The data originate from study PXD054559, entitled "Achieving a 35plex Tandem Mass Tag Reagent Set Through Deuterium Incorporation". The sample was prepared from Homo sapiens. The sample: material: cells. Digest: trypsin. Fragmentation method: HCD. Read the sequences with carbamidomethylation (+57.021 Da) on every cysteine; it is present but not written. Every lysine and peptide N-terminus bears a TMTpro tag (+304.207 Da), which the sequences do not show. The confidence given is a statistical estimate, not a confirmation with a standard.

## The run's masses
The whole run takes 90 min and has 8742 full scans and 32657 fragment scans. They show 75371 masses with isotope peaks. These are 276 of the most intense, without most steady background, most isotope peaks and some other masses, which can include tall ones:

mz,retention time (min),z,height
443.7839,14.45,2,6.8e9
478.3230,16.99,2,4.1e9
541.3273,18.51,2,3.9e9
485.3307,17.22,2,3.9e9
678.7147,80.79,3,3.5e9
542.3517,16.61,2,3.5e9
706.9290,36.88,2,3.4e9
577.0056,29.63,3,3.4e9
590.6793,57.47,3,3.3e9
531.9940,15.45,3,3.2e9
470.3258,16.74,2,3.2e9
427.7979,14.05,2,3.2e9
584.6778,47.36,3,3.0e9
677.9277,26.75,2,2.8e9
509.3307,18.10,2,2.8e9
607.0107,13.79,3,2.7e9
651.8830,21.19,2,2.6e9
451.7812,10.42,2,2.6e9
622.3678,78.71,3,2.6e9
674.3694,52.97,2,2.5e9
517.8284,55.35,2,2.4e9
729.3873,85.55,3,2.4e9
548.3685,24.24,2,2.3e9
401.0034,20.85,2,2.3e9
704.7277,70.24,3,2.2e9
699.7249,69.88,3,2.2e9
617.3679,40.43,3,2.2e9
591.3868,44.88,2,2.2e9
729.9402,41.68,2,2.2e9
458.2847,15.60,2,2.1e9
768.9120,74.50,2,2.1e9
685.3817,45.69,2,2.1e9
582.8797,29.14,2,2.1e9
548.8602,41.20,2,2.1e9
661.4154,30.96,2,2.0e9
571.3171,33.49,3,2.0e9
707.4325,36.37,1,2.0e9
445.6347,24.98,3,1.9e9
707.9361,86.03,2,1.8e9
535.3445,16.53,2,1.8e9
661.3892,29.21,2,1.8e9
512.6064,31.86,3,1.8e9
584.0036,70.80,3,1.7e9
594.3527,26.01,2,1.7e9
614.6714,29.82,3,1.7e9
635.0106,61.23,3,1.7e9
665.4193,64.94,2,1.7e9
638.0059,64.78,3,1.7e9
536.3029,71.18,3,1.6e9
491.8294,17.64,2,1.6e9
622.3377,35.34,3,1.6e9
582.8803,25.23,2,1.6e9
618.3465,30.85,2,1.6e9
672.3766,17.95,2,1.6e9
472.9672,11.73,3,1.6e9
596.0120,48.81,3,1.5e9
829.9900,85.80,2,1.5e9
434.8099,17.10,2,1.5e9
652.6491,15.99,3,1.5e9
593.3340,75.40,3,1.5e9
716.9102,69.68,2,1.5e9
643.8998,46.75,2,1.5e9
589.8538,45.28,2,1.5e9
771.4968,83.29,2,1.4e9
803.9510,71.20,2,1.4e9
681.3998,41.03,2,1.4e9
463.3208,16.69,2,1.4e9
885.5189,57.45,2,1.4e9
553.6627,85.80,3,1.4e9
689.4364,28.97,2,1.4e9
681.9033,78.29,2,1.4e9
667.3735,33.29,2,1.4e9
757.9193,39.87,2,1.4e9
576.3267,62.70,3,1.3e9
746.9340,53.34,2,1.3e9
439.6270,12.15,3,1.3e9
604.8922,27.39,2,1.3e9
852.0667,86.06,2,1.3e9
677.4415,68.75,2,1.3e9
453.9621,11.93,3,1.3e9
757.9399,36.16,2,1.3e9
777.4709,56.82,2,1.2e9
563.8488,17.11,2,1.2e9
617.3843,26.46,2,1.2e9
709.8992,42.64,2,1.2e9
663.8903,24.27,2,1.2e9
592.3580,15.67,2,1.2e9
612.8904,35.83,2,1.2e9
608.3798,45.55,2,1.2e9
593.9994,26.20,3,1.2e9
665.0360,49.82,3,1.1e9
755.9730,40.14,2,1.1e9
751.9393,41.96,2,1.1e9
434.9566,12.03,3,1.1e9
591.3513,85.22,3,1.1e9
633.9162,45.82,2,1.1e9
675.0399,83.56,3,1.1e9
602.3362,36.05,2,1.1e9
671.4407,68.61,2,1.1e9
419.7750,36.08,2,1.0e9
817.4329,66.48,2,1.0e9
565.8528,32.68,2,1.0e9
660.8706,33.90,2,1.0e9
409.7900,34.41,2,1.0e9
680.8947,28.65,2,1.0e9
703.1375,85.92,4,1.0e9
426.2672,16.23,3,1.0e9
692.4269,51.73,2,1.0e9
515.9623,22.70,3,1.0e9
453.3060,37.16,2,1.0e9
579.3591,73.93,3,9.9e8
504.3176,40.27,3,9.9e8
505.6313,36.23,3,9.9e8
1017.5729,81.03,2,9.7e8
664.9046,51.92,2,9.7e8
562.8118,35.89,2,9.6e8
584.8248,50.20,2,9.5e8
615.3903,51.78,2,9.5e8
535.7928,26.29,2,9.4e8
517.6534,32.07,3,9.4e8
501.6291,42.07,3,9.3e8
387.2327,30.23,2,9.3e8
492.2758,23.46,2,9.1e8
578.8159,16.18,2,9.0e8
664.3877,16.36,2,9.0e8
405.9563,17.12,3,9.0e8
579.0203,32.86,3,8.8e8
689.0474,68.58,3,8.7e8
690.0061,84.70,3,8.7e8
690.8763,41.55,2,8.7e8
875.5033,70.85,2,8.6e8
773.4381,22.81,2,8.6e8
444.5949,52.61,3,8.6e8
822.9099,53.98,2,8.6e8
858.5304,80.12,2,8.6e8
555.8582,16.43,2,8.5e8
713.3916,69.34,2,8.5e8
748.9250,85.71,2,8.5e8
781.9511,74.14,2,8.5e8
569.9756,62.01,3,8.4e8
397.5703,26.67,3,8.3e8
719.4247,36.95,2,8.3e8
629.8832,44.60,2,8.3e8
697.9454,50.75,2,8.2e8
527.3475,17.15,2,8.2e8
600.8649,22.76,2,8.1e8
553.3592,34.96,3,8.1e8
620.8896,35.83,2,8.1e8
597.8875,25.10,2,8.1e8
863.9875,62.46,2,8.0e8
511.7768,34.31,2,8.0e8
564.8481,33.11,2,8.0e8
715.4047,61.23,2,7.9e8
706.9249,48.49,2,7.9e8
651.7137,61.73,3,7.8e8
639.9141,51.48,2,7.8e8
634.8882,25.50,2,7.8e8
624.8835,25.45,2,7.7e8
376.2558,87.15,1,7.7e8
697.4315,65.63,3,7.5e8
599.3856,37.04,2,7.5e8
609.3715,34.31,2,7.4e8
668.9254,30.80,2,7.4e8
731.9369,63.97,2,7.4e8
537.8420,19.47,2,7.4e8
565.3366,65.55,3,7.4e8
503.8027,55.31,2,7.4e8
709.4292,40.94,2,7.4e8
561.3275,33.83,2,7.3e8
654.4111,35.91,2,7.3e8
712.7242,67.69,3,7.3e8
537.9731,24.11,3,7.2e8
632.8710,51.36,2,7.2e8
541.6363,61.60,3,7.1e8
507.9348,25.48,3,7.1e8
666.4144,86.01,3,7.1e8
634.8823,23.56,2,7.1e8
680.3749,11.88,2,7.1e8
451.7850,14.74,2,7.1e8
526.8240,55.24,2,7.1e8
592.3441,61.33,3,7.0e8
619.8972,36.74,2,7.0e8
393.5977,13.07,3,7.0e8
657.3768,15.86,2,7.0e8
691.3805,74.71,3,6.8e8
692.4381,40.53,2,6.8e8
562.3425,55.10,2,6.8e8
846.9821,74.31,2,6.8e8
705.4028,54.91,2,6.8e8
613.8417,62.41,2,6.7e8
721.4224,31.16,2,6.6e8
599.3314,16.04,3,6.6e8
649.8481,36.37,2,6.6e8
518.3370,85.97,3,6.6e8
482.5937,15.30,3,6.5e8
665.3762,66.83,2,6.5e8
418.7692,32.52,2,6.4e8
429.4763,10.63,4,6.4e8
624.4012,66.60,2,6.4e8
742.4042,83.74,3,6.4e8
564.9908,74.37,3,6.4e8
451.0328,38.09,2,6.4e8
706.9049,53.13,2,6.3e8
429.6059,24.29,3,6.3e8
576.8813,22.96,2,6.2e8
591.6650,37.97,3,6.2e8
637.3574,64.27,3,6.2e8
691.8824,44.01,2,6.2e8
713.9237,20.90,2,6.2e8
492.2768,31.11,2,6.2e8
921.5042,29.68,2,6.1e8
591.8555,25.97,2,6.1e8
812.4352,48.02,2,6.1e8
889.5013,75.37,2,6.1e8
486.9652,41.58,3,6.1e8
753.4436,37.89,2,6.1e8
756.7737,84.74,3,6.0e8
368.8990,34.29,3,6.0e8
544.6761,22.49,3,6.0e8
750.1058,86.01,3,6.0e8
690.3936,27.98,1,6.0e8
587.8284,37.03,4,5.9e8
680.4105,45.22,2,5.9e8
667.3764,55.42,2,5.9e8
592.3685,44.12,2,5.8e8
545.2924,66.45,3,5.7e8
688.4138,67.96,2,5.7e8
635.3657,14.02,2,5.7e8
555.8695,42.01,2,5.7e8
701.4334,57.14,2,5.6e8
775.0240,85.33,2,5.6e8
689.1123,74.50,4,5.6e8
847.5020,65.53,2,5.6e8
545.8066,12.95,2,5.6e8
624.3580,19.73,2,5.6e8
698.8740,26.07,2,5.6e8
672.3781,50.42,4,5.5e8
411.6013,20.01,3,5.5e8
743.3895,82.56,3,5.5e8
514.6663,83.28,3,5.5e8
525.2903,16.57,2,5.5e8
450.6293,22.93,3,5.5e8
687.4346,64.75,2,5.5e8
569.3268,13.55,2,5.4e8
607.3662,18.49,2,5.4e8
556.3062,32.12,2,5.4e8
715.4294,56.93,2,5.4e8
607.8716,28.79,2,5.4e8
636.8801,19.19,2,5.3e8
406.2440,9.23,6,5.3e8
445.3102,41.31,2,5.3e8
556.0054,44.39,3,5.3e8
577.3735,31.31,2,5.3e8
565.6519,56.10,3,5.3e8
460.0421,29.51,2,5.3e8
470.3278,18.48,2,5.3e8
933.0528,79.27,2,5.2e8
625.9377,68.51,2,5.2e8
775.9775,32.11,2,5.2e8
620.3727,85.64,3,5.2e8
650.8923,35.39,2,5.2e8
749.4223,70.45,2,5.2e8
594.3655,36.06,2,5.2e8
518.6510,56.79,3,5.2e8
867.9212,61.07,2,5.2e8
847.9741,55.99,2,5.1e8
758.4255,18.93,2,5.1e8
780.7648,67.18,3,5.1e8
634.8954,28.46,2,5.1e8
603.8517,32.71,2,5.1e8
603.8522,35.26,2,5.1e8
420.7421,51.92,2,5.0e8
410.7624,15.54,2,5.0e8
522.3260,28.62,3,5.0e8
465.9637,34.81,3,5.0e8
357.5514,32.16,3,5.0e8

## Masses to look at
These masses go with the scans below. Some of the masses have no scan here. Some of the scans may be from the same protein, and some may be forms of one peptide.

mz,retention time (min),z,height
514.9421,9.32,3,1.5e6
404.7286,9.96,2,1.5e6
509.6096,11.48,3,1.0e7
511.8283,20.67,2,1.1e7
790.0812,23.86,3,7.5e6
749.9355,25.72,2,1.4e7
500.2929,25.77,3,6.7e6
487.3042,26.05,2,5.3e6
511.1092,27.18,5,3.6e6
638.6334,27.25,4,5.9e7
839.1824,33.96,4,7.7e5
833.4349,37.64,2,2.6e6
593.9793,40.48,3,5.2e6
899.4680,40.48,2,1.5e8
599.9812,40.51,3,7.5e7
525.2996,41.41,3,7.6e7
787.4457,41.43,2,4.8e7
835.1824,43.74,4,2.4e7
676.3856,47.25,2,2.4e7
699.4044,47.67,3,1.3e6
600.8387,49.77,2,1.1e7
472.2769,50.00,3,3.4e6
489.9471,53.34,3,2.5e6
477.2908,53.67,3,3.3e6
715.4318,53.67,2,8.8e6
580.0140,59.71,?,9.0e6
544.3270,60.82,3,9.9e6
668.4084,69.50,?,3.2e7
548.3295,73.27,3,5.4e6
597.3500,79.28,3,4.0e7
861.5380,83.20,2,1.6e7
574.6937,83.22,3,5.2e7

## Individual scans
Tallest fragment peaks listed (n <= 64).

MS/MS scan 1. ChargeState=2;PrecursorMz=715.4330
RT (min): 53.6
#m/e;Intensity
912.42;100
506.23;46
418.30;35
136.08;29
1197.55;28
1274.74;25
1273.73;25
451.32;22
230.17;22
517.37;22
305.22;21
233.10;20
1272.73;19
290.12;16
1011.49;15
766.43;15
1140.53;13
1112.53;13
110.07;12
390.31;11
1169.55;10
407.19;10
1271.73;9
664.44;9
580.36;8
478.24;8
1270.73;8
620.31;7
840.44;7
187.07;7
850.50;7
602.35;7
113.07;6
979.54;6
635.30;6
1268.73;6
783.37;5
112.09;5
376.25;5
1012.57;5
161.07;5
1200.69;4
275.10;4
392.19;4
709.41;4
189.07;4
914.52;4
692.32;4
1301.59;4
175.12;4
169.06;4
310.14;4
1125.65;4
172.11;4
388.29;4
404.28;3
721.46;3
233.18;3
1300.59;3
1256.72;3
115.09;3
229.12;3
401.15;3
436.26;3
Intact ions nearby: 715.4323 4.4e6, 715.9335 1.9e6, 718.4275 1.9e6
Ions assigned:
- y1 +K, 451.32
- y2 +E, 580.36
- y3 +E, 709.41
- y4 +G, 766.43
- y6 +VF, 1012.57
- b1 +L, 418.30
- b2 +V, 517.37
- b3 +F, 664.44
- b4 +G, 721.46
- b5 +E, 850.50
- b6 +E, 979.54
- a1, 390.31
- whole tag, 305.22
Possible peptides:
1) LVFGEEK - 0.99
From: Nuclear factor of activated T-cells, cytoplasmic 4 (NFATC4, Q14934)

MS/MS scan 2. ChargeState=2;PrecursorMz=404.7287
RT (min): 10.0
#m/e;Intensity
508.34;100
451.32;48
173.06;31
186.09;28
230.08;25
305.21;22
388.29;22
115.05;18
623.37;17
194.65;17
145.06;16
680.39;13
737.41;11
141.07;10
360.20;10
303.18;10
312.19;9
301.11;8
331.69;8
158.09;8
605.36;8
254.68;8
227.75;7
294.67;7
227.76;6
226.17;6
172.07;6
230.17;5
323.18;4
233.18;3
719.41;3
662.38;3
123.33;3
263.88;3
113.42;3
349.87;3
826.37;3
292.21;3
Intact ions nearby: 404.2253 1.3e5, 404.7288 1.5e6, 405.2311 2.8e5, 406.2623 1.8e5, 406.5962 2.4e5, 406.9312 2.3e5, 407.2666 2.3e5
Ions assigned: no assignments
Possible peptides: unknown

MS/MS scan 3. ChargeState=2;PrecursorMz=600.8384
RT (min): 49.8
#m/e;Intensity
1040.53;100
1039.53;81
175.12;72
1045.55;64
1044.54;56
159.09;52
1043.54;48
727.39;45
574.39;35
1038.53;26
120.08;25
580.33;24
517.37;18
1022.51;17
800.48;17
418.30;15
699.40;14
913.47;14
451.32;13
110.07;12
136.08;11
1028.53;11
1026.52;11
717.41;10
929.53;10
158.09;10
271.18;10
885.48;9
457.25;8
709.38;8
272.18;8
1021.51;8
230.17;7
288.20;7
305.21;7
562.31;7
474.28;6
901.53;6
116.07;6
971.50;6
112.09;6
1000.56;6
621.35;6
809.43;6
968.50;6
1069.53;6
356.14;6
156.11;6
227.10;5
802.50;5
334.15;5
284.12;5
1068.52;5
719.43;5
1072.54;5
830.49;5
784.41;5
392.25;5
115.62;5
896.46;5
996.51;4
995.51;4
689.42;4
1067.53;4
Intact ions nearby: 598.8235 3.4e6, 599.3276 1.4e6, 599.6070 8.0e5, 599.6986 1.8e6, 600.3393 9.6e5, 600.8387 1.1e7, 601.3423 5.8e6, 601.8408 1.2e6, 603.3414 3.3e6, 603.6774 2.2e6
Ions assigned:
- y1 +R, 175.12
- y2 +L, 288.20
- y3 +W, 474.28
- y4 +F, 621.35
- y6 +ST, 809.43
- b1 +S, 392.25
- b3 +ST, 580.33
- b4 +F, 727.39
- b5 +W, 913.47
- y1-NH3, 158.09
- y2-NH3, 271.18
- y3-NH3, 457.25
- b3-H2O, 562.31
- b4-H2O, 709.38
- a4, 699.40
- a5, 885.48
- immonium R-NH3, 112.09
- immonium F, 120.08
- immonium W, 159.09
- whole tag, 305.21
Possible peptides:
1) SSTFWLR - 0.99
From: Mitochondrial Rho GTPase 1 (RHOT1, Q8IXI2)

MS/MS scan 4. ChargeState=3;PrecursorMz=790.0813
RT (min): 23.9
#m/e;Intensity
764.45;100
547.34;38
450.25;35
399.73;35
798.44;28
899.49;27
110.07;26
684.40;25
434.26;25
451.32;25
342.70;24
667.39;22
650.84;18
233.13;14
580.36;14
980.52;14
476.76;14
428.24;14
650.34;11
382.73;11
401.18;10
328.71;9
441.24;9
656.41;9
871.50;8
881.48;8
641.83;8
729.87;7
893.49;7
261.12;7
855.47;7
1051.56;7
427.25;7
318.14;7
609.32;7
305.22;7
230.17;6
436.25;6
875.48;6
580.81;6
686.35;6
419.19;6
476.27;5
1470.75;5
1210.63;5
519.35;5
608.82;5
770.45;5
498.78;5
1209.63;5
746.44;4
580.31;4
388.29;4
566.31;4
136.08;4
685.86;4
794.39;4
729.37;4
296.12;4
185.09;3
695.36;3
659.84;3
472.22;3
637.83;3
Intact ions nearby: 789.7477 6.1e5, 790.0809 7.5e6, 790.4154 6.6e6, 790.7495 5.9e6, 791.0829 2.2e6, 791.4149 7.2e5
Ions assigned:
- y1 +K, 451.32
- y2 +E, 580.36
- y3 +S, 667.39
- y4 +P, 764.45
- y4^2, 382.73
- y5 +E, 893.49
- y6 +S, 980.52
- y7 +A, 1051.56
- y9 +GT, 1209.63
- b1 +E, 434.26
- b2 +L, 547.34
- b3 +H, 684.40
- b3^2, 342.70
- b4 +N, 798.44
- b4^2, 399.73
- b5 +T, 899.49
- b5^2, 450.25
- b6^2 +P, 498.78
- b7^2 +Y, 580.31
- b8^2 +G, 608.82
- y4-H2O, 746.44
- y5-H2O, 875.48
- b5-H2O, 881.48
- b5-H2O^2, 441.24
- b9-H2O^2, 650.34
- b10-H2O^2, 685.86
- b10-NH3^2, 686.35
- b11-H2O^2, 729.37
- b12-NH3^2, 794.39
- a2, 519.35
- a3, 656.41
- a4, 770.45
- a5, 871.50
- int. PS, 185.09
- int. PY-CO, 233.13
- int. PY, 261.12
- int. PYG, 318.14
- int. TPYG, 419.19
- immonium H, 110.07
- immonium Y, 136.08
- whole tag, 305.22
- b7^2+i, 580.81
- b8^2+i, 609.32
- b9-H2O^2+i, 650.84
- y9+i, 1210.63
Possible peptides:
1) ELHNTPYGTASEPSEK - 0.99
From: BTB/POZ domain-containing protein KCTD5 (KCTD5, Q9NXV2)

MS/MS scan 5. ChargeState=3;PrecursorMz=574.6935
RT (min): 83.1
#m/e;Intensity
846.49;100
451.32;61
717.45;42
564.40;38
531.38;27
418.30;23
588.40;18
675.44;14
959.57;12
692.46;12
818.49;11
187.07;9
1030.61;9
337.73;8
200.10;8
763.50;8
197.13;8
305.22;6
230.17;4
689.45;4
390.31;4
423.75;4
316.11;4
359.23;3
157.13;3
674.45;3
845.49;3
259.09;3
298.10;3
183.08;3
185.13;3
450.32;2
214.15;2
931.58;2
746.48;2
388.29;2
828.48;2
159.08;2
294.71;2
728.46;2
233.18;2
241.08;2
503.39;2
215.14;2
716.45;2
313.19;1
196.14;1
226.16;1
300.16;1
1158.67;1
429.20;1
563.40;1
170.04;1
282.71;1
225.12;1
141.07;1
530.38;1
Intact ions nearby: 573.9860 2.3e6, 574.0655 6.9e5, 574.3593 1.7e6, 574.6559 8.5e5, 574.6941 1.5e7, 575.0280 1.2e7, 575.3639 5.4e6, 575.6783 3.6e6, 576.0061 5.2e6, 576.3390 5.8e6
Ions assigned:
- y1 +K, 451.32
- y1^2, 226.16
- y2 +L, 564.40
- y2^2, 282.71
- y3 +Q, 692.46
- y4 +A, 763.50
- b1 +L, 418.30
- b2 +I, 531.38
- b3 +G, 588.40
- b4 +E, 717.45
- b5 +E, 846.49
- b6 +L, 959.57
- b7 +A, 1030.61
- b8 +Q, 1158.67
- y3-H2O, 674.45
- y3-NH3, 675.44
- y4-NH3, 746.48
- b5-H2O, 828.48
- a1, 390.31
- a2, 503.39
- a4, 689.45
- a5, 818.49
- a6, 931.58
- int. LA-CO, 157.13
- int. GE-CO, 159.08
- int. LA, 185.13
- int. GE, 187.07
- int. AQ, 200.10
- int. EE-H2O, 241.08
- int. EE, 259.09
- int. GEE-H2O, 298.10
- int. IGE, 300.16
- int. LAQ, 313.19
- int. GEE, 316.11
- int. IGEE, 429.20
- whole tag, 305.22
Possible peptides:
1) LIGEELAQLK - 0.99
From: Ataxin-3 (ATXN3, P54252)

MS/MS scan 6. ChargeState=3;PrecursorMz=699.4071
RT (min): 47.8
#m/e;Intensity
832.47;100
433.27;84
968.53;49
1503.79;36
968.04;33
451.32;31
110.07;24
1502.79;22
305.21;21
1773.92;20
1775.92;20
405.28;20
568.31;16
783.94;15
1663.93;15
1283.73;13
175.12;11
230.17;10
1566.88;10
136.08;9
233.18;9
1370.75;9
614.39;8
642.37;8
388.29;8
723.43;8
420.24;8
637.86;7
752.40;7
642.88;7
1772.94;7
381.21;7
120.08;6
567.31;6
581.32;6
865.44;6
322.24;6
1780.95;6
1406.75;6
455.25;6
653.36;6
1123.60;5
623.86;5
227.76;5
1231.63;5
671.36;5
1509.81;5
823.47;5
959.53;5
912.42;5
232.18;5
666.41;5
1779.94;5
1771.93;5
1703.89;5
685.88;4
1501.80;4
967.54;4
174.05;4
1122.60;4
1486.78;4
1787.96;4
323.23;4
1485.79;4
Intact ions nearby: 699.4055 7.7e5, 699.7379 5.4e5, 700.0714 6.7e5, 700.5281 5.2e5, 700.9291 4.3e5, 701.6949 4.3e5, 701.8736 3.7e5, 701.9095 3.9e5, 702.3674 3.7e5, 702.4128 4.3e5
Ions assigned: no assignments
Possible peptides: no confident match

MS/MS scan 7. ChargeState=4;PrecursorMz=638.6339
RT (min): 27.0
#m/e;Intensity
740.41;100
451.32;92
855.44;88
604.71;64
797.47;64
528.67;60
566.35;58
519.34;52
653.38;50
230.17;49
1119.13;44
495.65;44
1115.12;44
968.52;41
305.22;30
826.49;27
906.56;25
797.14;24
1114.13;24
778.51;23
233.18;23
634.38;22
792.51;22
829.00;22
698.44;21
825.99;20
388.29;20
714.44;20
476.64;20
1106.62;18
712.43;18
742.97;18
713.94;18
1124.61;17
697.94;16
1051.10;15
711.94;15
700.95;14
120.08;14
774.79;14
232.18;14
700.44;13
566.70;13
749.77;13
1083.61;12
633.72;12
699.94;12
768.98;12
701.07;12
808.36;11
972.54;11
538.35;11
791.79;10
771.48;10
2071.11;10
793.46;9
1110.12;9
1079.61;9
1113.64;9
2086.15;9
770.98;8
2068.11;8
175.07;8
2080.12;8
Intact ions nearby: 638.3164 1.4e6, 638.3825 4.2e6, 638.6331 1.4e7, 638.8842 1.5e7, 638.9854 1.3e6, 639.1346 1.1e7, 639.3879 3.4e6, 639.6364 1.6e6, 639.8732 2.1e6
Ions assigned:
- y1 +K, 451.32
- y2 +D, 566.35
- y3 +S, 653.38
- y4 +S, 740.41
- y5 +D, 855.44
- y6 +I, 968.52
- y8 +GV, 1124.61
- b4^3, 476.64
- b5^2 +G, 742.97
- b5^3, 495.65
- b6^3 +V, 528.67
- b8^2 +ID, 906.56
- b8^3, 604.71
- b9^3 +S, 633.72
- b11^2 +SD, 1051.10
- b11^3, 701.07
- parent-NH3^4, 634.38
- int. SS, 175.07
- whole tag, 305.22
Possible peptides:
1) KKEEGVIDSSDK - 0.99
From: Eukaryotic translation initiation factor 5 (EIF5, P55010)

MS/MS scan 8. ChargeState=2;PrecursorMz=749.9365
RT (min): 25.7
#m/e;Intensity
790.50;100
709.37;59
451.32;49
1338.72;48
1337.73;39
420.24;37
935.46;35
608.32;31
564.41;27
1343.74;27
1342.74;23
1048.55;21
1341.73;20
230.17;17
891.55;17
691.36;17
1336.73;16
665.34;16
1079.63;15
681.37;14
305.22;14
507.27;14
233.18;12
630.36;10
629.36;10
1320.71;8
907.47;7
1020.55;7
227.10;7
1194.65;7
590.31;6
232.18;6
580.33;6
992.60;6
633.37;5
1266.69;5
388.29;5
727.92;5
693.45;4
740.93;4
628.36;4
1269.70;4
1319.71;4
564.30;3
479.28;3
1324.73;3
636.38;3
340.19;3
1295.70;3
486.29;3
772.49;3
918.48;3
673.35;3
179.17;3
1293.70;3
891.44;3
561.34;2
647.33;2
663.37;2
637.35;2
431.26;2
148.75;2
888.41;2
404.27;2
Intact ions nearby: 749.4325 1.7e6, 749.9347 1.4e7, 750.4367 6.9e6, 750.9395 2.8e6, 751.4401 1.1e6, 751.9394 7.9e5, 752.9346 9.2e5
Ions assigned:
- y1 +K, 451.32
- y2 +I, 564.41
- y3 +E, 693.45
- y4 +P, 790.50
- y5 +T, 891.55
- y6 +T, 992.60
- y7 +S, 1079.63
- b1 +D, 420.24
- b2 +S, 507.27
- b3 +T, 608.32
- b4 +T, 709.37
- b6 +PE, 935.46
- b7 +I, 1048.55
- y4-H2O, 772.49
- b3-H2O, 590.31
- b4-H2O, 691.36
- a2, 479.28
- a3, 580.33
- a4, 681.37
- a6, 907.47
- a7, 1020.55
- parent-H2O^2, 740.93
- int. PE, 227.10
- int. PEI, 340.19
- whole tag, 305.22
Possible peptides:
1) DSTTPEIK - 0.99
From: Probable RNA-binding protein 19 (RBM19, Q9Y4C8)

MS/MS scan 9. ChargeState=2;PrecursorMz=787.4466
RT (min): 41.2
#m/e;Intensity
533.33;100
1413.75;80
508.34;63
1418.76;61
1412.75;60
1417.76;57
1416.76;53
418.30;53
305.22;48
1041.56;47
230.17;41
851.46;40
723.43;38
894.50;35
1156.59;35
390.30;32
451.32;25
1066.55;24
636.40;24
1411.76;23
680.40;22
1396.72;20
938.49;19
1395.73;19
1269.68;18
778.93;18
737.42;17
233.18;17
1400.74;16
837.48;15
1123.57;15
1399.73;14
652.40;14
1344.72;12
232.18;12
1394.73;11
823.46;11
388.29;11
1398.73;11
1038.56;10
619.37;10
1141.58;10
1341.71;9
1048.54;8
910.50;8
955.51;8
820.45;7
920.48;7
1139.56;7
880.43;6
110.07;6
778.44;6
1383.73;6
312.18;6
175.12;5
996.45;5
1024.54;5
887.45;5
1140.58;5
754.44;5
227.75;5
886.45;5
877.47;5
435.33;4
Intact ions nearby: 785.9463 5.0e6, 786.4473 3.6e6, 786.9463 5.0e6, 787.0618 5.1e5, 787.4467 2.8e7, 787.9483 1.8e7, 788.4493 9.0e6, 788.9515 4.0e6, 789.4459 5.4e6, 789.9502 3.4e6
Ions assigned:
- y1 +K, 451.32
- y2 +G, 508.34
- y3 +Q, 636.40
- y4 +S, 723.43
- y5 +N, 837.48
- y6 +G, 894.50
- y7 +F, 1041.56
- y8 +D, 1156.59
- b1 +L, 418.30
- b2 +D, 533.33
- b3 +F, 680.40
- b4 +G, 737.42
- b5 +N, 851.46
- b6 +S, 938.49
- b7 +Q, 1066.55
- b8 +G, 1123.57
- y3-NH3, 619.37
- y5-NH3, 820.45
- y6-NH3, 877.47
- y7-NH3, 1024.54
- y8-NH3, 1139.56
- b6-H2O, 920.48
- b7-H2O, 1048.54
- a1, 390.30
- a3, 652.40
- a5, 823.46
- a6, 910.50
- a7, 1038.56
- parent-H2O^2, 778.44
- parent-NH3^2, 778.93
- whole tag, 305.22
Possible peptides:
1) LDFGNSQGK - 0.99
From: Gamma-glutamylcyclotransferase (GGCT, O75223)

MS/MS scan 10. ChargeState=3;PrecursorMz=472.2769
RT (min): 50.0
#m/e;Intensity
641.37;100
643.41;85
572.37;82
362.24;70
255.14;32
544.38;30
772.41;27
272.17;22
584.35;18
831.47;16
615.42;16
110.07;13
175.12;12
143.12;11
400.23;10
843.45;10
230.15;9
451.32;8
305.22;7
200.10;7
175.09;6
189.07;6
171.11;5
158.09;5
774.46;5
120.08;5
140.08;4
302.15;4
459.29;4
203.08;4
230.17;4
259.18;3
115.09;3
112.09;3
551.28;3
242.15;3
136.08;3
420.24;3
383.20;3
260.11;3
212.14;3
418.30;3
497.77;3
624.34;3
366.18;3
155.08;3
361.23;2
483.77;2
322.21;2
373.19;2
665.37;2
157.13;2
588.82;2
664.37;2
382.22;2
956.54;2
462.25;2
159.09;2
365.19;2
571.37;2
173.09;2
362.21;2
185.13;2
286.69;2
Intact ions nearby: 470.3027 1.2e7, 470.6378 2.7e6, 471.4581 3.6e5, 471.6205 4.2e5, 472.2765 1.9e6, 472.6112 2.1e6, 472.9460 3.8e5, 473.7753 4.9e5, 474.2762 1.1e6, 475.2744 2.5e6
Ions assigned:
- y1 +R, 175.12
- y2 +P, 272.17
- y3 +Q, 400.23
- y5 +LA, 584.35
- y6 +G, 641.37
- y7 +M, 772.41
- y8 +A, 843.45
- y9 +L, 956.54
- b1 +G, 362.24
- b2 +P, 459.29
- b3 +L, 572.37
- b4 +A, 643.41
- b5 +M, 774.46
- b6 +G, 831.47
- y1-NH3, 158.09
- y2-NH3, 255.14
- y3-H2O, 382.22
- y3-NH3, 383.20
- y6-NH3, 624.34
- a3, 544.38
- a4, 615.42
- int. GL-CO, 143.12
- int. LA-CO, 157.13
- int. GL, 171.11
- int. AM-CO, 175.09
- int. LA, 185.13
- int. MG, 189.07
- int. AQ, 200.10
- int. AM, 203.08
- int. GLA, 242.15
- int. AMG, 260.11
- int. MGL, 302.15
- int. LAMG, 373.19
- immonium R-NH3, 112.09
- whole tag, 305.22
Possible peptides:
1) GPLAMGLAQPR - 0.99
From: DNA-binding protein REPIN1 (REPIN1, Q9BWE0)

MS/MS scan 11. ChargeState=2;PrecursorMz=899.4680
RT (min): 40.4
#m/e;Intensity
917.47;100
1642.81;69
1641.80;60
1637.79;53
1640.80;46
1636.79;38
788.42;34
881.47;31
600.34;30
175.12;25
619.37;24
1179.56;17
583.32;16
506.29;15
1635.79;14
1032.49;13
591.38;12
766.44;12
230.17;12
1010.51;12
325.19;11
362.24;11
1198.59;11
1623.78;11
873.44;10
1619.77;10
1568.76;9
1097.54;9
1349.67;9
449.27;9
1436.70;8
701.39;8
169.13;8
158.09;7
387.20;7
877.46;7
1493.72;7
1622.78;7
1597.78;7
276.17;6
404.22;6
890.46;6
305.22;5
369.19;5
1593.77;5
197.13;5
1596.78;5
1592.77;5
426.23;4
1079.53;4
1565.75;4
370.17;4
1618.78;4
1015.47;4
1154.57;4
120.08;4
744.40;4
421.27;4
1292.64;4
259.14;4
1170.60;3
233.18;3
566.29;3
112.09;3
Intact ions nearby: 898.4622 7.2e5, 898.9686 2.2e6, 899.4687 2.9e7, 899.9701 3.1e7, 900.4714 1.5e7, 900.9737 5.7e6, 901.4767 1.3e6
Ions assigned:
- y1 +R, 175.12
- y2 +T, 276.17
- y3 +Q, 404.22
- y5 +PV, 600.34
- y6 +T, 701.39
- y7 +S, 788.42
- y8 +E, 917.47
- y9 +D, 1032.49
- y10 +F, 1179.56
- y11 +I, 1292.64
- y12 +G, 1349.67
- y13 +S, 1436.70
- b1 +G, 362.24
- b2 +S, 449.27
- b3 +G, 506.29
- b4 +I, 619.37
- b5 +F, 766.44
- b6 +D, 881.47
- b7 +E, 1010.51
- b8 +S, 1097.54
- b9 +T, 1198.59
- y1-NH3, 158.09
- y2-NH3, 259.14
- y3-NH3, 387.20
- y5-NH3, 583.32
- y9-NH3, 1015.47
- b8-H2O, 1079.53
- a2, 421.27
- a4, 591.38
- a9, 1170.60
- parent-H2O^2, 890.46
- int. PV-CO, 169.13
- int. PV, 197.13
- int. PVQ, 325.19
- int. TPVQ, 426.23
- immonium R-NH3, 112.09
- immonium F, 120.08
- whole tag, 305.22
Possible peptides:
1) GSGIFDESTPVQTR - 0.99
From: Jupiter microtubule associated homolog 2 (JPT2, Q9H910)

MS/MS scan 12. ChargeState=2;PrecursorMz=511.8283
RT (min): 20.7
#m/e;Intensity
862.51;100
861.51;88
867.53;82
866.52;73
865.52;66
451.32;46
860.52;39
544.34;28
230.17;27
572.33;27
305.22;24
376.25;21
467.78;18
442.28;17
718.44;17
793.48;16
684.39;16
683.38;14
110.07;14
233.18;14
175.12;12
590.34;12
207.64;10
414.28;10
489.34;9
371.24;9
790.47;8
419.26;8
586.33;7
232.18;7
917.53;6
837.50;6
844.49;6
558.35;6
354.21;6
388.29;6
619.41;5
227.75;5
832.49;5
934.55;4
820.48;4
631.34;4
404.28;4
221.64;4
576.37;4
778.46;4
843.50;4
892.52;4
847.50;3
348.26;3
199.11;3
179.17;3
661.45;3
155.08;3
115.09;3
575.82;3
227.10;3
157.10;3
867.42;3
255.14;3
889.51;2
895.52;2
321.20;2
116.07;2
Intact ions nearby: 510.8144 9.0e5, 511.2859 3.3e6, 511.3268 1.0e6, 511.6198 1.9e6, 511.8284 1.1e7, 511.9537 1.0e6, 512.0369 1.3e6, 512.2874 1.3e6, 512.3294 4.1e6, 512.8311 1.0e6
Ions assigned: no assignments
Possible peptides: unknown

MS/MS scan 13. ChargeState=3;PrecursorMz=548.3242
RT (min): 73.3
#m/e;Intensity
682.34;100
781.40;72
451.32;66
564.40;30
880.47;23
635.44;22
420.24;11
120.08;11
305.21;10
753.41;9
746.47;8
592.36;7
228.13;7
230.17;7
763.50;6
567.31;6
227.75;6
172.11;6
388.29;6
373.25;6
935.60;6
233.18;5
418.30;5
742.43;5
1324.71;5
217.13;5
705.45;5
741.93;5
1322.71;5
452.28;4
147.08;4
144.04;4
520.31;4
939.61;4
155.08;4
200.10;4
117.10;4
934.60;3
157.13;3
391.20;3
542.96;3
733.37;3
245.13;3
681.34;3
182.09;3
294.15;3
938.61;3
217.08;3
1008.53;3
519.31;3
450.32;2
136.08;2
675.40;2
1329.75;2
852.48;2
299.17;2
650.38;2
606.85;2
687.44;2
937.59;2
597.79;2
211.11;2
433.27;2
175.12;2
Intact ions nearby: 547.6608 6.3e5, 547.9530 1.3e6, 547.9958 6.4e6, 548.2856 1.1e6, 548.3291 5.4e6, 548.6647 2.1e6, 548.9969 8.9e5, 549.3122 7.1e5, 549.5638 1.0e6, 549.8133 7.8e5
Ions assigned:
- y1 +K, 451.32
- y2 +I, 564.40
- y3 +A, 635.44
- y4 +Q, 763.50
- b1 +F, 452.28
- b2 +D, 567.31
- b3 +D, 682.34
- b4 +V, 781.40
- b5 +V, 880.47
- b6 +Q, 1008.53
- y4-NH3, 746.47
- a4, 753.41
- a5, 852.48
- int. QA-CO, 172.11
- int. QA, 200.10
- int. VQ, 228.13
- int. VQA, 299.17
- immonium F, 120.08
- whole tag, 305.21
Possible peptides:
1) FDDVVQAIK - 0.90
From: 1-phosphatidylinositol 4,5-bisphosphate phosphodiesterase gamma-2 (PLCG2, P16885)

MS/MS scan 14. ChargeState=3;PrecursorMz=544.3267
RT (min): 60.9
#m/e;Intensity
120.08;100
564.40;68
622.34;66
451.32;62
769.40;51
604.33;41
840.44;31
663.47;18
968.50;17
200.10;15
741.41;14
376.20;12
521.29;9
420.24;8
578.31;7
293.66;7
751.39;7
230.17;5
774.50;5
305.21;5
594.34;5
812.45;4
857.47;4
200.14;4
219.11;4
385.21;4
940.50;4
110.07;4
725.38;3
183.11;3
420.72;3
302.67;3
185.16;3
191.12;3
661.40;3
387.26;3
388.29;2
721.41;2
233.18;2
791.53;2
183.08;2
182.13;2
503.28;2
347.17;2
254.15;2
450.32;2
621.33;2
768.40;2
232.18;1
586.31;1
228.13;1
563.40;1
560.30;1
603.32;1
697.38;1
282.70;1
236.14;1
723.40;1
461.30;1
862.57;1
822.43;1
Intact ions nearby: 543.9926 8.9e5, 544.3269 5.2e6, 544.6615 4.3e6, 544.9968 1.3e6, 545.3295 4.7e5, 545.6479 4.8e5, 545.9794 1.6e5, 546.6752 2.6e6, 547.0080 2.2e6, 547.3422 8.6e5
Ions assigned:
- y1 +K, 451.32
- y2 +L, 564.40
- y2^2, 282.70
- y3 +V, 663.47
- y4 +Q, 791.53
- y5 +A, 862.57
- b1 +D, 420.24
- b2 +T, 521.29
- b3 +T, 622.34
- b4 +F, 769.40
- b5 +A, 840.44
- b6 +Q, 968.50
- y4-NH3, 774.50
- b2-H2O, 503.28
- b3-H2O, 604.33
- b4-H2O, 751.39
- b5-H2O, 822.43
- a3, 594.34
- a4, 741.41
- a5, 812.45
- a6, 940.50
- int. FA-CO, 191.12
- int. AQ, 200.10
- int. QV-CO, 200.14
- int. FA, 219.11
- int. QV, 228.13
- int. FAQ, 347.17
- immonium F, 120.08
- whole tag, 305.21
Possible peptides:
1) DTTFAQVLK - 0.99
From: CCR4-NOT transcription complex subunit 9 (CNOT9, Q92600)

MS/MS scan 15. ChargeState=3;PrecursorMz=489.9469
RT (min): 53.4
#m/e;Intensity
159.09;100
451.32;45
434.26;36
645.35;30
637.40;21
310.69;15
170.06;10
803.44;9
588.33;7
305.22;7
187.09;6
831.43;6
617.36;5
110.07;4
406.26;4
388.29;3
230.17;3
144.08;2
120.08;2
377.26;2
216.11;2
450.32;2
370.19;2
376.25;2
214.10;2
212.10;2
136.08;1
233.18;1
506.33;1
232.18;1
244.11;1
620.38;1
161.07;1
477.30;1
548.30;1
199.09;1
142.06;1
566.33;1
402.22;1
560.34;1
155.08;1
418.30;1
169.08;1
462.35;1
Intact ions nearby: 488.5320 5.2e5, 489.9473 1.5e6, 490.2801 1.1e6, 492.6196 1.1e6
Ions assigned:
- y1 +K, 451.32
- y2 +W, 637.40
- b1 +E, 434.26
- b3 +PG, 588.33
- b4 +G, 645.35
- b5 +W, 831.43
- y2-NH3, 620.38
- y2-NH3^2, 310.69
- a1, 406.26
- a3, 560.34
- a4, 617.36
- a5, 803.44
- int. PG, 155.08
- int. PGG, 212.10
- int. GW-CO, 216.11
- int. GW, 244.11
- immonium W, 159.09
- whole tag, 305.22
Possible peptides:
1) EPGGWWK - 0.95
From: 1-phosphatidylinositol 4,5-bisphosphate phosphodiesterase gamma-2 (PLCG2, P16885)

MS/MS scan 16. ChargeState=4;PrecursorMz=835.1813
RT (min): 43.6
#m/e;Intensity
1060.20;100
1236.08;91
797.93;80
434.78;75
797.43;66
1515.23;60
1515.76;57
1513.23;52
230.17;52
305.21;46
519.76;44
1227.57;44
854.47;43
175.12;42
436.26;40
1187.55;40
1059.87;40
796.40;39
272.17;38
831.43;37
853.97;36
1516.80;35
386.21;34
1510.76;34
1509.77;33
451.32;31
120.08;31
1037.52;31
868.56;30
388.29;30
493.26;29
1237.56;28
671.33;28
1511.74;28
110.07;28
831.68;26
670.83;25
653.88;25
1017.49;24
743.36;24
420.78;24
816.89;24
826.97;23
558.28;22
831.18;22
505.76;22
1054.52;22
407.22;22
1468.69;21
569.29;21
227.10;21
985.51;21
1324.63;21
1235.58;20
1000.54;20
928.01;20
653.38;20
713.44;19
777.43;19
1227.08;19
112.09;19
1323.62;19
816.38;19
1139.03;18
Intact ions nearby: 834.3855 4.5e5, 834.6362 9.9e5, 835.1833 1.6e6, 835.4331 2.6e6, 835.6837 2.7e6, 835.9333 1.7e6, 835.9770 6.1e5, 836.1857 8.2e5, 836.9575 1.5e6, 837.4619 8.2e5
Ions assigned:
- y1 +R, 175.12
- y3 +PN, 386.21
- y7^2, 407.22
- y9 +AT, 985.51
- y9^2, 493.26
- y12^2 +PEE, 670.83
- y15^2 +FGS, 816.38
- y24^2, 1235.58
- b1 +M, 436.26
- b2 +K, 868.56
- b2^2, 434.78
- b7^2, 653.38
- b10^2 +SSN, 797.43
- b11^2 +L, 853.97
- y7-NH3, 796.40
- y12-NH3, 1323.62
- y24-NH3^2, 1227.08
- immonium R-NH3, 112.09
- immonium F, 120.08
- whole tag, 305.21
- b7^2+i, 653.88
- y12^2+i, 671.33
- b10^2+i, 797.93
- y15^2+i, 816.89
- b11^2+i, 854.47
- y24-NH3^2+i, 1227.57
- y12-NH3+i, 1324.63
Possible peptides:
1) MKPPGGESSNLFGSPEEATPSSRPNR - 0.90
From: Jupiter microtubule associated homolog 2 (JPT2, Q9H910)

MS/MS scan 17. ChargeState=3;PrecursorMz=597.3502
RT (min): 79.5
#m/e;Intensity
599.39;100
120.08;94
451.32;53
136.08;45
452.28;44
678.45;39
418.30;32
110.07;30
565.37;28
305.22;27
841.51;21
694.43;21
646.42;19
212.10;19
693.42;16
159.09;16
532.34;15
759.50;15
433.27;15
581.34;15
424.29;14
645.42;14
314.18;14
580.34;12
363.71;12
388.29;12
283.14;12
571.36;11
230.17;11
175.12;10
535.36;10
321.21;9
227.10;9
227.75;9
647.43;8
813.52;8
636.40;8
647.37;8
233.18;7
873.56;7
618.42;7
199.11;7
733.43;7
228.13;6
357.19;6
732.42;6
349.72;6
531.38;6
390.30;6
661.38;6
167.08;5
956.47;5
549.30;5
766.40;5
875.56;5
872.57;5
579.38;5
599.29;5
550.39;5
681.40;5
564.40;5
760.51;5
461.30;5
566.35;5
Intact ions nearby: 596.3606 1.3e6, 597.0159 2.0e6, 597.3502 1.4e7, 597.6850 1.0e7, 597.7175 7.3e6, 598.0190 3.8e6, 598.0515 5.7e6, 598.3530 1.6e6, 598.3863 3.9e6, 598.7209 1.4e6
Ions assigned: no assignments
Possible peptides: unassigned

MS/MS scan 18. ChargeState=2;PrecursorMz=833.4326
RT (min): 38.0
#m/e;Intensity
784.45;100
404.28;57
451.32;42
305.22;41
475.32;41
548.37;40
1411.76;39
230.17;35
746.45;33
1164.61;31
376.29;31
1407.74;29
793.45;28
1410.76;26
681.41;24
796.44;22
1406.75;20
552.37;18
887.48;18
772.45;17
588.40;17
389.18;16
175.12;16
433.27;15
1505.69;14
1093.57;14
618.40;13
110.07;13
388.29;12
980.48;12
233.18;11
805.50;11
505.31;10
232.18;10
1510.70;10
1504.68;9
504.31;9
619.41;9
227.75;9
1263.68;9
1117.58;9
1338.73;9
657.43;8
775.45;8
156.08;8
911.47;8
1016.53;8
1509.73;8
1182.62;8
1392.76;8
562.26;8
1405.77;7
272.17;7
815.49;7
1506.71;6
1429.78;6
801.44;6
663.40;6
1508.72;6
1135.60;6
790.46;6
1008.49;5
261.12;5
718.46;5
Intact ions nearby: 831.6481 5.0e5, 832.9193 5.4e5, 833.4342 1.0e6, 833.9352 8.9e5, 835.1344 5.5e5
Ions assigned: no assignments
Possible peptides: no reliable match

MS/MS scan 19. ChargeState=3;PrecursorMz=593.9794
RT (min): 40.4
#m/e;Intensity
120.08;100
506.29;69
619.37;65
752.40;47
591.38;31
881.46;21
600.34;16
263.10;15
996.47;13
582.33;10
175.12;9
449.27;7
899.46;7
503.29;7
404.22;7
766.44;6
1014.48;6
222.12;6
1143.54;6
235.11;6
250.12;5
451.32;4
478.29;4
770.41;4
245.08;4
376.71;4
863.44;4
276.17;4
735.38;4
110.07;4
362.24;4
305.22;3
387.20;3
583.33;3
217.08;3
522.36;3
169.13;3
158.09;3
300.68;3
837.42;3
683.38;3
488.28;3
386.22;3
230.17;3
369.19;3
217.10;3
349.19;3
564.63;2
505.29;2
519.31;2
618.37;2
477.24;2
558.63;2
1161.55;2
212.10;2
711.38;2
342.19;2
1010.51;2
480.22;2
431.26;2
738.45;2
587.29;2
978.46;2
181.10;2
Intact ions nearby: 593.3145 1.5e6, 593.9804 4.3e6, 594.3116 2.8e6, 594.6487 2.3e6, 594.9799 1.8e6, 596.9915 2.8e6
Relative to scan 11, the neutral mass is about 18.01 Da lighter. The peaks in common include scan 11's b3, b4, b5, b7, y1, y2, y3 and y5. Moved by the same mass: scan 11's y6 to 683.38, y7 to 770.41, y8 to 899.46, y9 to 1014.48, y10 to 1161.55.
Ions assigned:
- y1 +R, 175.12
- y2 +T, 276.17
- y3 +Q, 404.22
- y4 +V, 503.29
- y5 +P, 600.34
- y5^2, 300.68
- y6 +T[Dehydrated], 683.38
- y6^2, 342.19
- y7 +S, 770.41
- y8 +E, 899.46
- y9 +D, 1014.48
- y10 +F, 1161.55
- b1 +G, 362.24
- b2 +S, 449.27
- b3 +G, 506.29
- b4 +I, 619.37
- b5 +F, 766.44
- b7 +DE, 1010.51
- y1-NH3, 158.09
- y3-H2O, 386.22
- y3-NH3, 387.20
- y5-H2O, 582.33
- y7-H2O, 752.40
- y7-H2O^2, 376.71
- y9-H2O, 996.47
- y10-H2O, 1143.54
- b2-H2O, 431.26
- b3-H2O, 488.28
- a3, 478.29
- a4, 591.38
- a5, 738.45
- int. T[Dehydrated]P, 181.10
- int. ES, 217.08
- int. FD-CO, 235.11
- int. DE, 245.08
- int. FD, 263.10
- immonium F, 120.08
- whole tag, 305.22
Possible peptides:
1) GSGIFDEST[Dehydrated]PVQTR - 0.85
2) something else - 0.15
From: Jupiter microtubule associated homolog 2 (JPT2, Q9H910)

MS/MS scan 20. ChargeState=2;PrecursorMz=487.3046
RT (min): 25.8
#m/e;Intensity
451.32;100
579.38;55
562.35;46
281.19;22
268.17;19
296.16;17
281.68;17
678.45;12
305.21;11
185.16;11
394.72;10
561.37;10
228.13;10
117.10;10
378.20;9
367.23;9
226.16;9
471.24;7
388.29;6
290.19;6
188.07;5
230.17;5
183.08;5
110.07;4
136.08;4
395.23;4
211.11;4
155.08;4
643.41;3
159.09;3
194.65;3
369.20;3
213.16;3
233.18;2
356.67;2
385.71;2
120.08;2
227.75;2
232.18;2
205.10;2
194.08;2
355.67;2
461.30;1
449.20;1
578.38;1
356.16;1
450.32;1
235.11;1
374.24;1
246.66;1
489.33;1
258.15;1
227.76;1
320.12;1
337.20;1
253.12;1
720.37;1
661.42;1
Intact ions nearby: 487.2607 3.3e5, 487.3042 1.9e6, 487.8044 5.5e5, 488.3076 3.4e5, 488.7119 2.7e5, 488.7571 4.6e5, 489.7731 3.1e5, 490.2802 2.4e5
Ions assigned: no assignments
Possible peptides: no reliable match

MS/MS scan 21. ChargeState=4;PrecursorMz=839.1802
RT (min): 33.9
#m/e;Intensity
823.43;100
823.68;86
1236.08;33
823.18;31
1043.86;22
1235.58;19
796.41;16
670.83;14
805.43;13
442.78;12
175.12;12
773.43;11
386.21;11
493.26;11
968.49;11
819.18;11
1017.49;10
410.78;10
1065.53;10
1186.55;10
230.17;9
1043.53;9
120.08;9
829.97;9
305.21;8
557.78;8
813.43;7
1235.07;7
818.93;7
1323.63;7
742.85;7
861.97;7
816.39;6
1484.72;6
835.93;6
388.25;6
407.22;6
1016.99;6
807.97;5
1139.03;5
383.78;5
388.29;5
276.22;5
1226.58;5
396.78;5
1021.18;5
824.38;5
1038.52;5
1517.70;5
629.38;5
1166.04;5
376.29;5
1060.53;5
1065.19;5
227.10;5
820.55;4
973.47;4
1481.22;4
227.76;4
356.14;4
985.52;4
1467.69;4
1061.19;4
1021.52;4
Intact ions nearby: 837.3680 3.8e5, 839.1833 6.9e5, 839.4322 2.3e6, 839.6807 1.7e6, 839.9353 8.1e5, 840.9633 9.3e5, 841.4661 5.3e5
Relative to scan 16, this peptide measures about 16.00 Da heavier. Recurring here: scan 16's y1, y3, y7^2, y9, y9^2, y12^2, y15^2 and y24^2. Moved by the same mass, divided by the ion's charge: that scan's b2^2 to 442.78, b10^2 to 805.43, b11^2 to 861.97.
Ions assigned:
- y1 +R, 175.12
- y3 +PN, 386.21
- y7, 813.43
- y7^2, 407.22
- y9 +AT, 985.52
- y9^2, 493.26
- y10^2 +E, 557.78
- y12^2 +PE, 670.83
- y14 +GS, 1484.72
- y14^2, 742.85
- y15^2 +F, 816.39
- y18^2 +SNL, 973.47
- y19^2 +S, 1016.99
- y24^2, 1235.58
- b2^2 +M[Oxidation]K, 442.78
- b10^2, 805.43
- b11^2 +L, 861.97
- b25^3, 1060.53
- y7-NH3, 796.41
- y9-NH3, 968.49
- y11-NH3, 1226.58
- y12-NH3, 1323.63
- y14-NH3, 1467.69
- b2-CH4SO, 820.55
- parent-CH4SO^4, 823.18
- int. PEE, 356.14
- immonium F, 120.08
- whole tag, 305.21
- parent-CH4SO^4+i, 823.43
- parent-CH4SO^4+2i, 823.68
- y19^2+i, 1017.49
- y24^2+i, 1236.08
Possible peptides:
1) M[Oxidation]KPPGGESSNLFGSPEEATPSSRPNR - 0.90
From: Jupiter microtubule associated homolog 2 (JPT2, Q9H910)

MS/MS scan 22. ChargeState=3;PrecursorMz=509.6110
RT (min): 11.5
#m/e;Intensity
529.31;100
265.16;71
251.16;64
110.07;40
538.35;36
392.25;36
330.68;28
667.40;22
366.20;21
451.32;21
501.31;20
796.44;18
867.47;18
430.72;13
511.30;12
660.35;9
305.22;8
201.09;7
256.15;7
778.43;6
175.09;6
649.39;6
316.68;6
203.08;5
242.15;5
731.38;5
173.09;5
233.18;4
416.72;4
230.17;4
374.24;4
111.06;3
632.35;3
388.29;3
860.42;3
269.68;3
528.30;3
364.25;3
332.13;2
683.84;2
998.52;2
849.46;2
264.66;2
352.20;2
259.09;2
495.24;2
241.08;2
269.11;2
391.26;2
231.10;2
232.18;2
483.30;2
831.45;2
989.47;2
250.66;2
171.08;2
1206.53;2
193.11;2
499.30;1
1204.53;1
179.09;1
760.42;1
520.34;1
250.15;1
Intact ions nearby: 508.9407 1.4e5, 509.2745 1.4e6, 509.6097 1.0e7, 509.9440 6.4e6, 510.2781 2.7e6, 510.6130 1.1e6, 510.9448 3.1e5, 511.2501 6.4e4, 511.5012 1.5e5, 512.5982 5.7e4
Ions assigned:
- y1 +K, 451.32
- y2 +S, 538.35
- y2^2, 269.68
- y3 +E, 667.40
- y4 +E, 796.44
- y5 +A, 867.47
- y6 +M, 998.52
- b1 +S, 392.25
- b2 +H, 529.31
- b2^2, 265.16
- b3 +M, 660.35
- b3^2, 330.68
- b4 +A, 731.38
- b4^2, 366.20
- b5 +E, 860.42
- b5^2, 430.72
- b6 +E, 989.47
- b6^2, 495.24
- y2-H2O, 520.34
- y3-H2O, 649.39
- y4-H2O, 778.43
- y5-H2O, 849.46
- b2-H2O, 511.30
- b2-H2O^2, 256.15
- a1, 364.25
- a2, 501.31
- a3, 632.35
- int. AE-CO, 173.09
- int. MA-CO, 175.09
- int. AE, 201.09
- int. MA, 203.08
- int. EE-CO, 231.10
- int. EE-H2O, 241.08
- int. EE, 259.09
- int. HM, 269.11
- int. MAE, 332.13
- immonium H, 110.07
- whole tag, 305.22
Possible peptides:
1) SHMAEESK - 0.99
From: Cdc42-interacting protein 4 (TRIP10, Q15642)

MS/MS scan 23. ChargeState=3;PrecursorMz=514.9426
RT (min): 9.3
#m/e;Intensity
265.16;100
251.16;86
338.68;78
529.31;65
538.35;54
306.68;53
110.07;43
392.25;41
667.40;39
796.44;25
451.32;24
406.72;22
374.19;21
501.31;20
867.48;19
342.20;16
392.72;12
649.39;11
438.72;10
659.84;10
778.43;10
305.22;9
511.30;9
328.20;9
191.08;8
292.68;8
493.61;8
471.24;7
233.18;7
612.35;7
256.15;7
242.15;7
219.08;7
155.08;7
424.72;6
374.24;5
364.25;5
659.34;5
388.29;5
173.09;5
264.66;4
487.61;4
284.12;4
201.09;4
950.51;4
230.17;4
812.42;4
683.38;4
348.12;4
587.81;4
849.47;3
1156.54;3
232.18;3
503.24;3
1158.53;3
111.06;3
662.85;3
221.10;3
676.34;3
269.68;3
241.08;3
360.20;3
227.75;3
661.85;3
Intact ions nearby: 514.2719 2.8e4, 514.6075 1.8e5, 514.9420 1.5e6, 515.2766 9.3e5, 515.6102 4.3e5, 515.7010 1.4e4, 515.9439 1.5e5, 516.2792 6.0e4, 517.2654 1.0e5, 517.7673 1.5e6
Relative to scan 22, this peptide measures about 15.99 Da heavier. Recurring here: that scan's b2, b2^2, y1, y2, y2^2, y3, y4 and y5. Moved by the same mass, divided by the ion's charge: that scan's b3 to 676.34, b3^2 to 338.68, b4^2 to 374.19, b5^2 to 438.72, b6^2 to 503.24.
Ions assigned:
- y1 +K, 451.32
- y2 +S, 538.35
- y2^2, 269.68
- y3 +E, 667.40
- y4 +E, 796.44
- y5 +A, 867.48
- b1 +S, 392.25
- b2 +H, 529.31
- b2^2, 265.16
- b3 +M[Oxidation], 676.34
- b3^2, 338.68
- b4^2 +A, 374.19
- b5^2 +E, 438.72
- b6^2 +E, 503.24
- y3-H2O, 649.39
- y4-H2O, 778.43
- y5-H2O, 849.47
- y6-CH4SO, 950.51
- b2-H2O, 511.30
- b2-H2O^2, 256.15
- b3-CH4SO, 612.35
- b4-CH4SO, 683.38
- b5-CH4SO, 812.42
- a1, 364.25
- a2, 501.31
- parent-CH4SO^3, 493.61
- int. AE-CO, 173.09
- int. M[Oxidation]A-CO, 191.08
- int. AE, 201.09
- int. M[Oxidation]A, 219.08
- int. M[Oxidation]AE, 348.12
- immonium H, 110.07
- whole tag, 305.22
Possible peptides:
1) SHM[Oxidation]AEESK - 0.99
From: Cdc42-interacting protein 4 (TRIP10, Q15642)

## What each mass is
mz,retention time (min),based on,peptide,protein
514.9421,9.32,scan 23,SHM[Oxidation]AEESK,TRIP10
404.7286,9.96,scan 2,unknown,-
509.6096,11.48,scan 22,SHMAEESK,TRIP10
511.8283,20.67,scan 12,unknown,-
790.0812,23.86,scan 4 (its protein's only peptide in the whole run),ELHNTPYGTASEPSEK,KCTD5 (rests on one peptide)
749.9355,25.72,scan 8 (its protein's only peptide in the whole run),DSTTPEIK,RBM19 (rests on one peptide)
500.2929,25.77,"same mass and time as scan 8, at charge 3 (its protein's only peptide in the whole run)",DSTTPEIK,RBM19 (rests on one peptide)
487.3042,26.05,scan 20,unknown,-
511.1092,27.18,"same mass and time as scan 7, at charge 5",KKEEGVIDSSDK,EIF5
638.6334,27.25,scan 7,KKEEGVIDSSDK,EIF5
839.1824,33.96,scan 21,M[Oxidation]KPPGGESSNLFGSPEEATPSSRPNR,JPT2
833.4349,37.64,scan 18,unknown,-
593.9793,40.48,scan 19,GSGIFDEST[Dehydrated]PVQTR,JPT2
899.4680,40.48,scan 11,GSGIFDESTPVQTR,JPT2
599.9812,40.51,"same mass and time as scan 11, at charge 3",GSGIFDESTPVQTR,JPT2
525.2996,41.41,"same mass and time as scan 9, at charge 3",LDFGNSQGK,GGCT
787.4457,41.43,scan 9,LDFGNSQGK,GGCT
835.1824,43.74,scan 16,MKPPGGESSNLFGSPEEATPSSRPNR,JPT2
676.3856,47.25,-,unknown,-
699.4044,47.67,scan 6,unknown,-
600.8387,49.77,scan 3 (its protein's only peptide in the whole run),SSTFWLR,RHOT1 (rests on one peptide)
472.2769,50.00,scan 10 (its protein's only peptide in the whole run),GPLAMGLAQPR,REPIN1 (rests on one peptide)
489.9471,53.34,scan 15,EPGGWWK,PLCG2
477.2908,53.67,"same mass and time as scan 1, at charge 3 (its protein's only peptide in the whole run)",LVFGEEK,NFATC4 (rests on one peptide)
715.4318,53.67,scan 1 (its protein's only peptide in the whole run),LVFGEEK,NFATC4 (rests on one peptide)
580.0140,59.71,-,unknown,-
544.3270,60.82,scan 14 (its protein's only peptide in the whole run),DTTFAQVLK,CNOT9 (rests on one peptide)
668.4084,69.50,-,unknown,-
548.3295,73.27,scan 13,FDDVVQAIK,PLCG2
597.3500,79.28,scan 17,unknown,-
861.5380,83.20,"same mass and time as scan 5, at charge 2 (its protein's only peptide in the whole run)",LIGEELAQLK,ATXN3 (rests on one peptide)
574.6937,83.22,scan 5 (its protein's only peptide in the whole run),LIGEELAQLK,ATXN3 (rests on one peptide)

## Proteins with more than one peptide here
- Scans 11, 16, 19 and 21: 2 peptides of Jupiter microtubule associated homolog 2 (JPT2, Q9H910). These scans cover residues 17-42 and 68-81 of its 190 residues.
- Scans 13 and 15: 2 peptides of 1-phosphatidylinositol 4,5-bisphosphate phosphodiesterase gamma-2 (PLCG2, P16885). These scans cover residues 382-390 and 802-808 of its 1265 residues.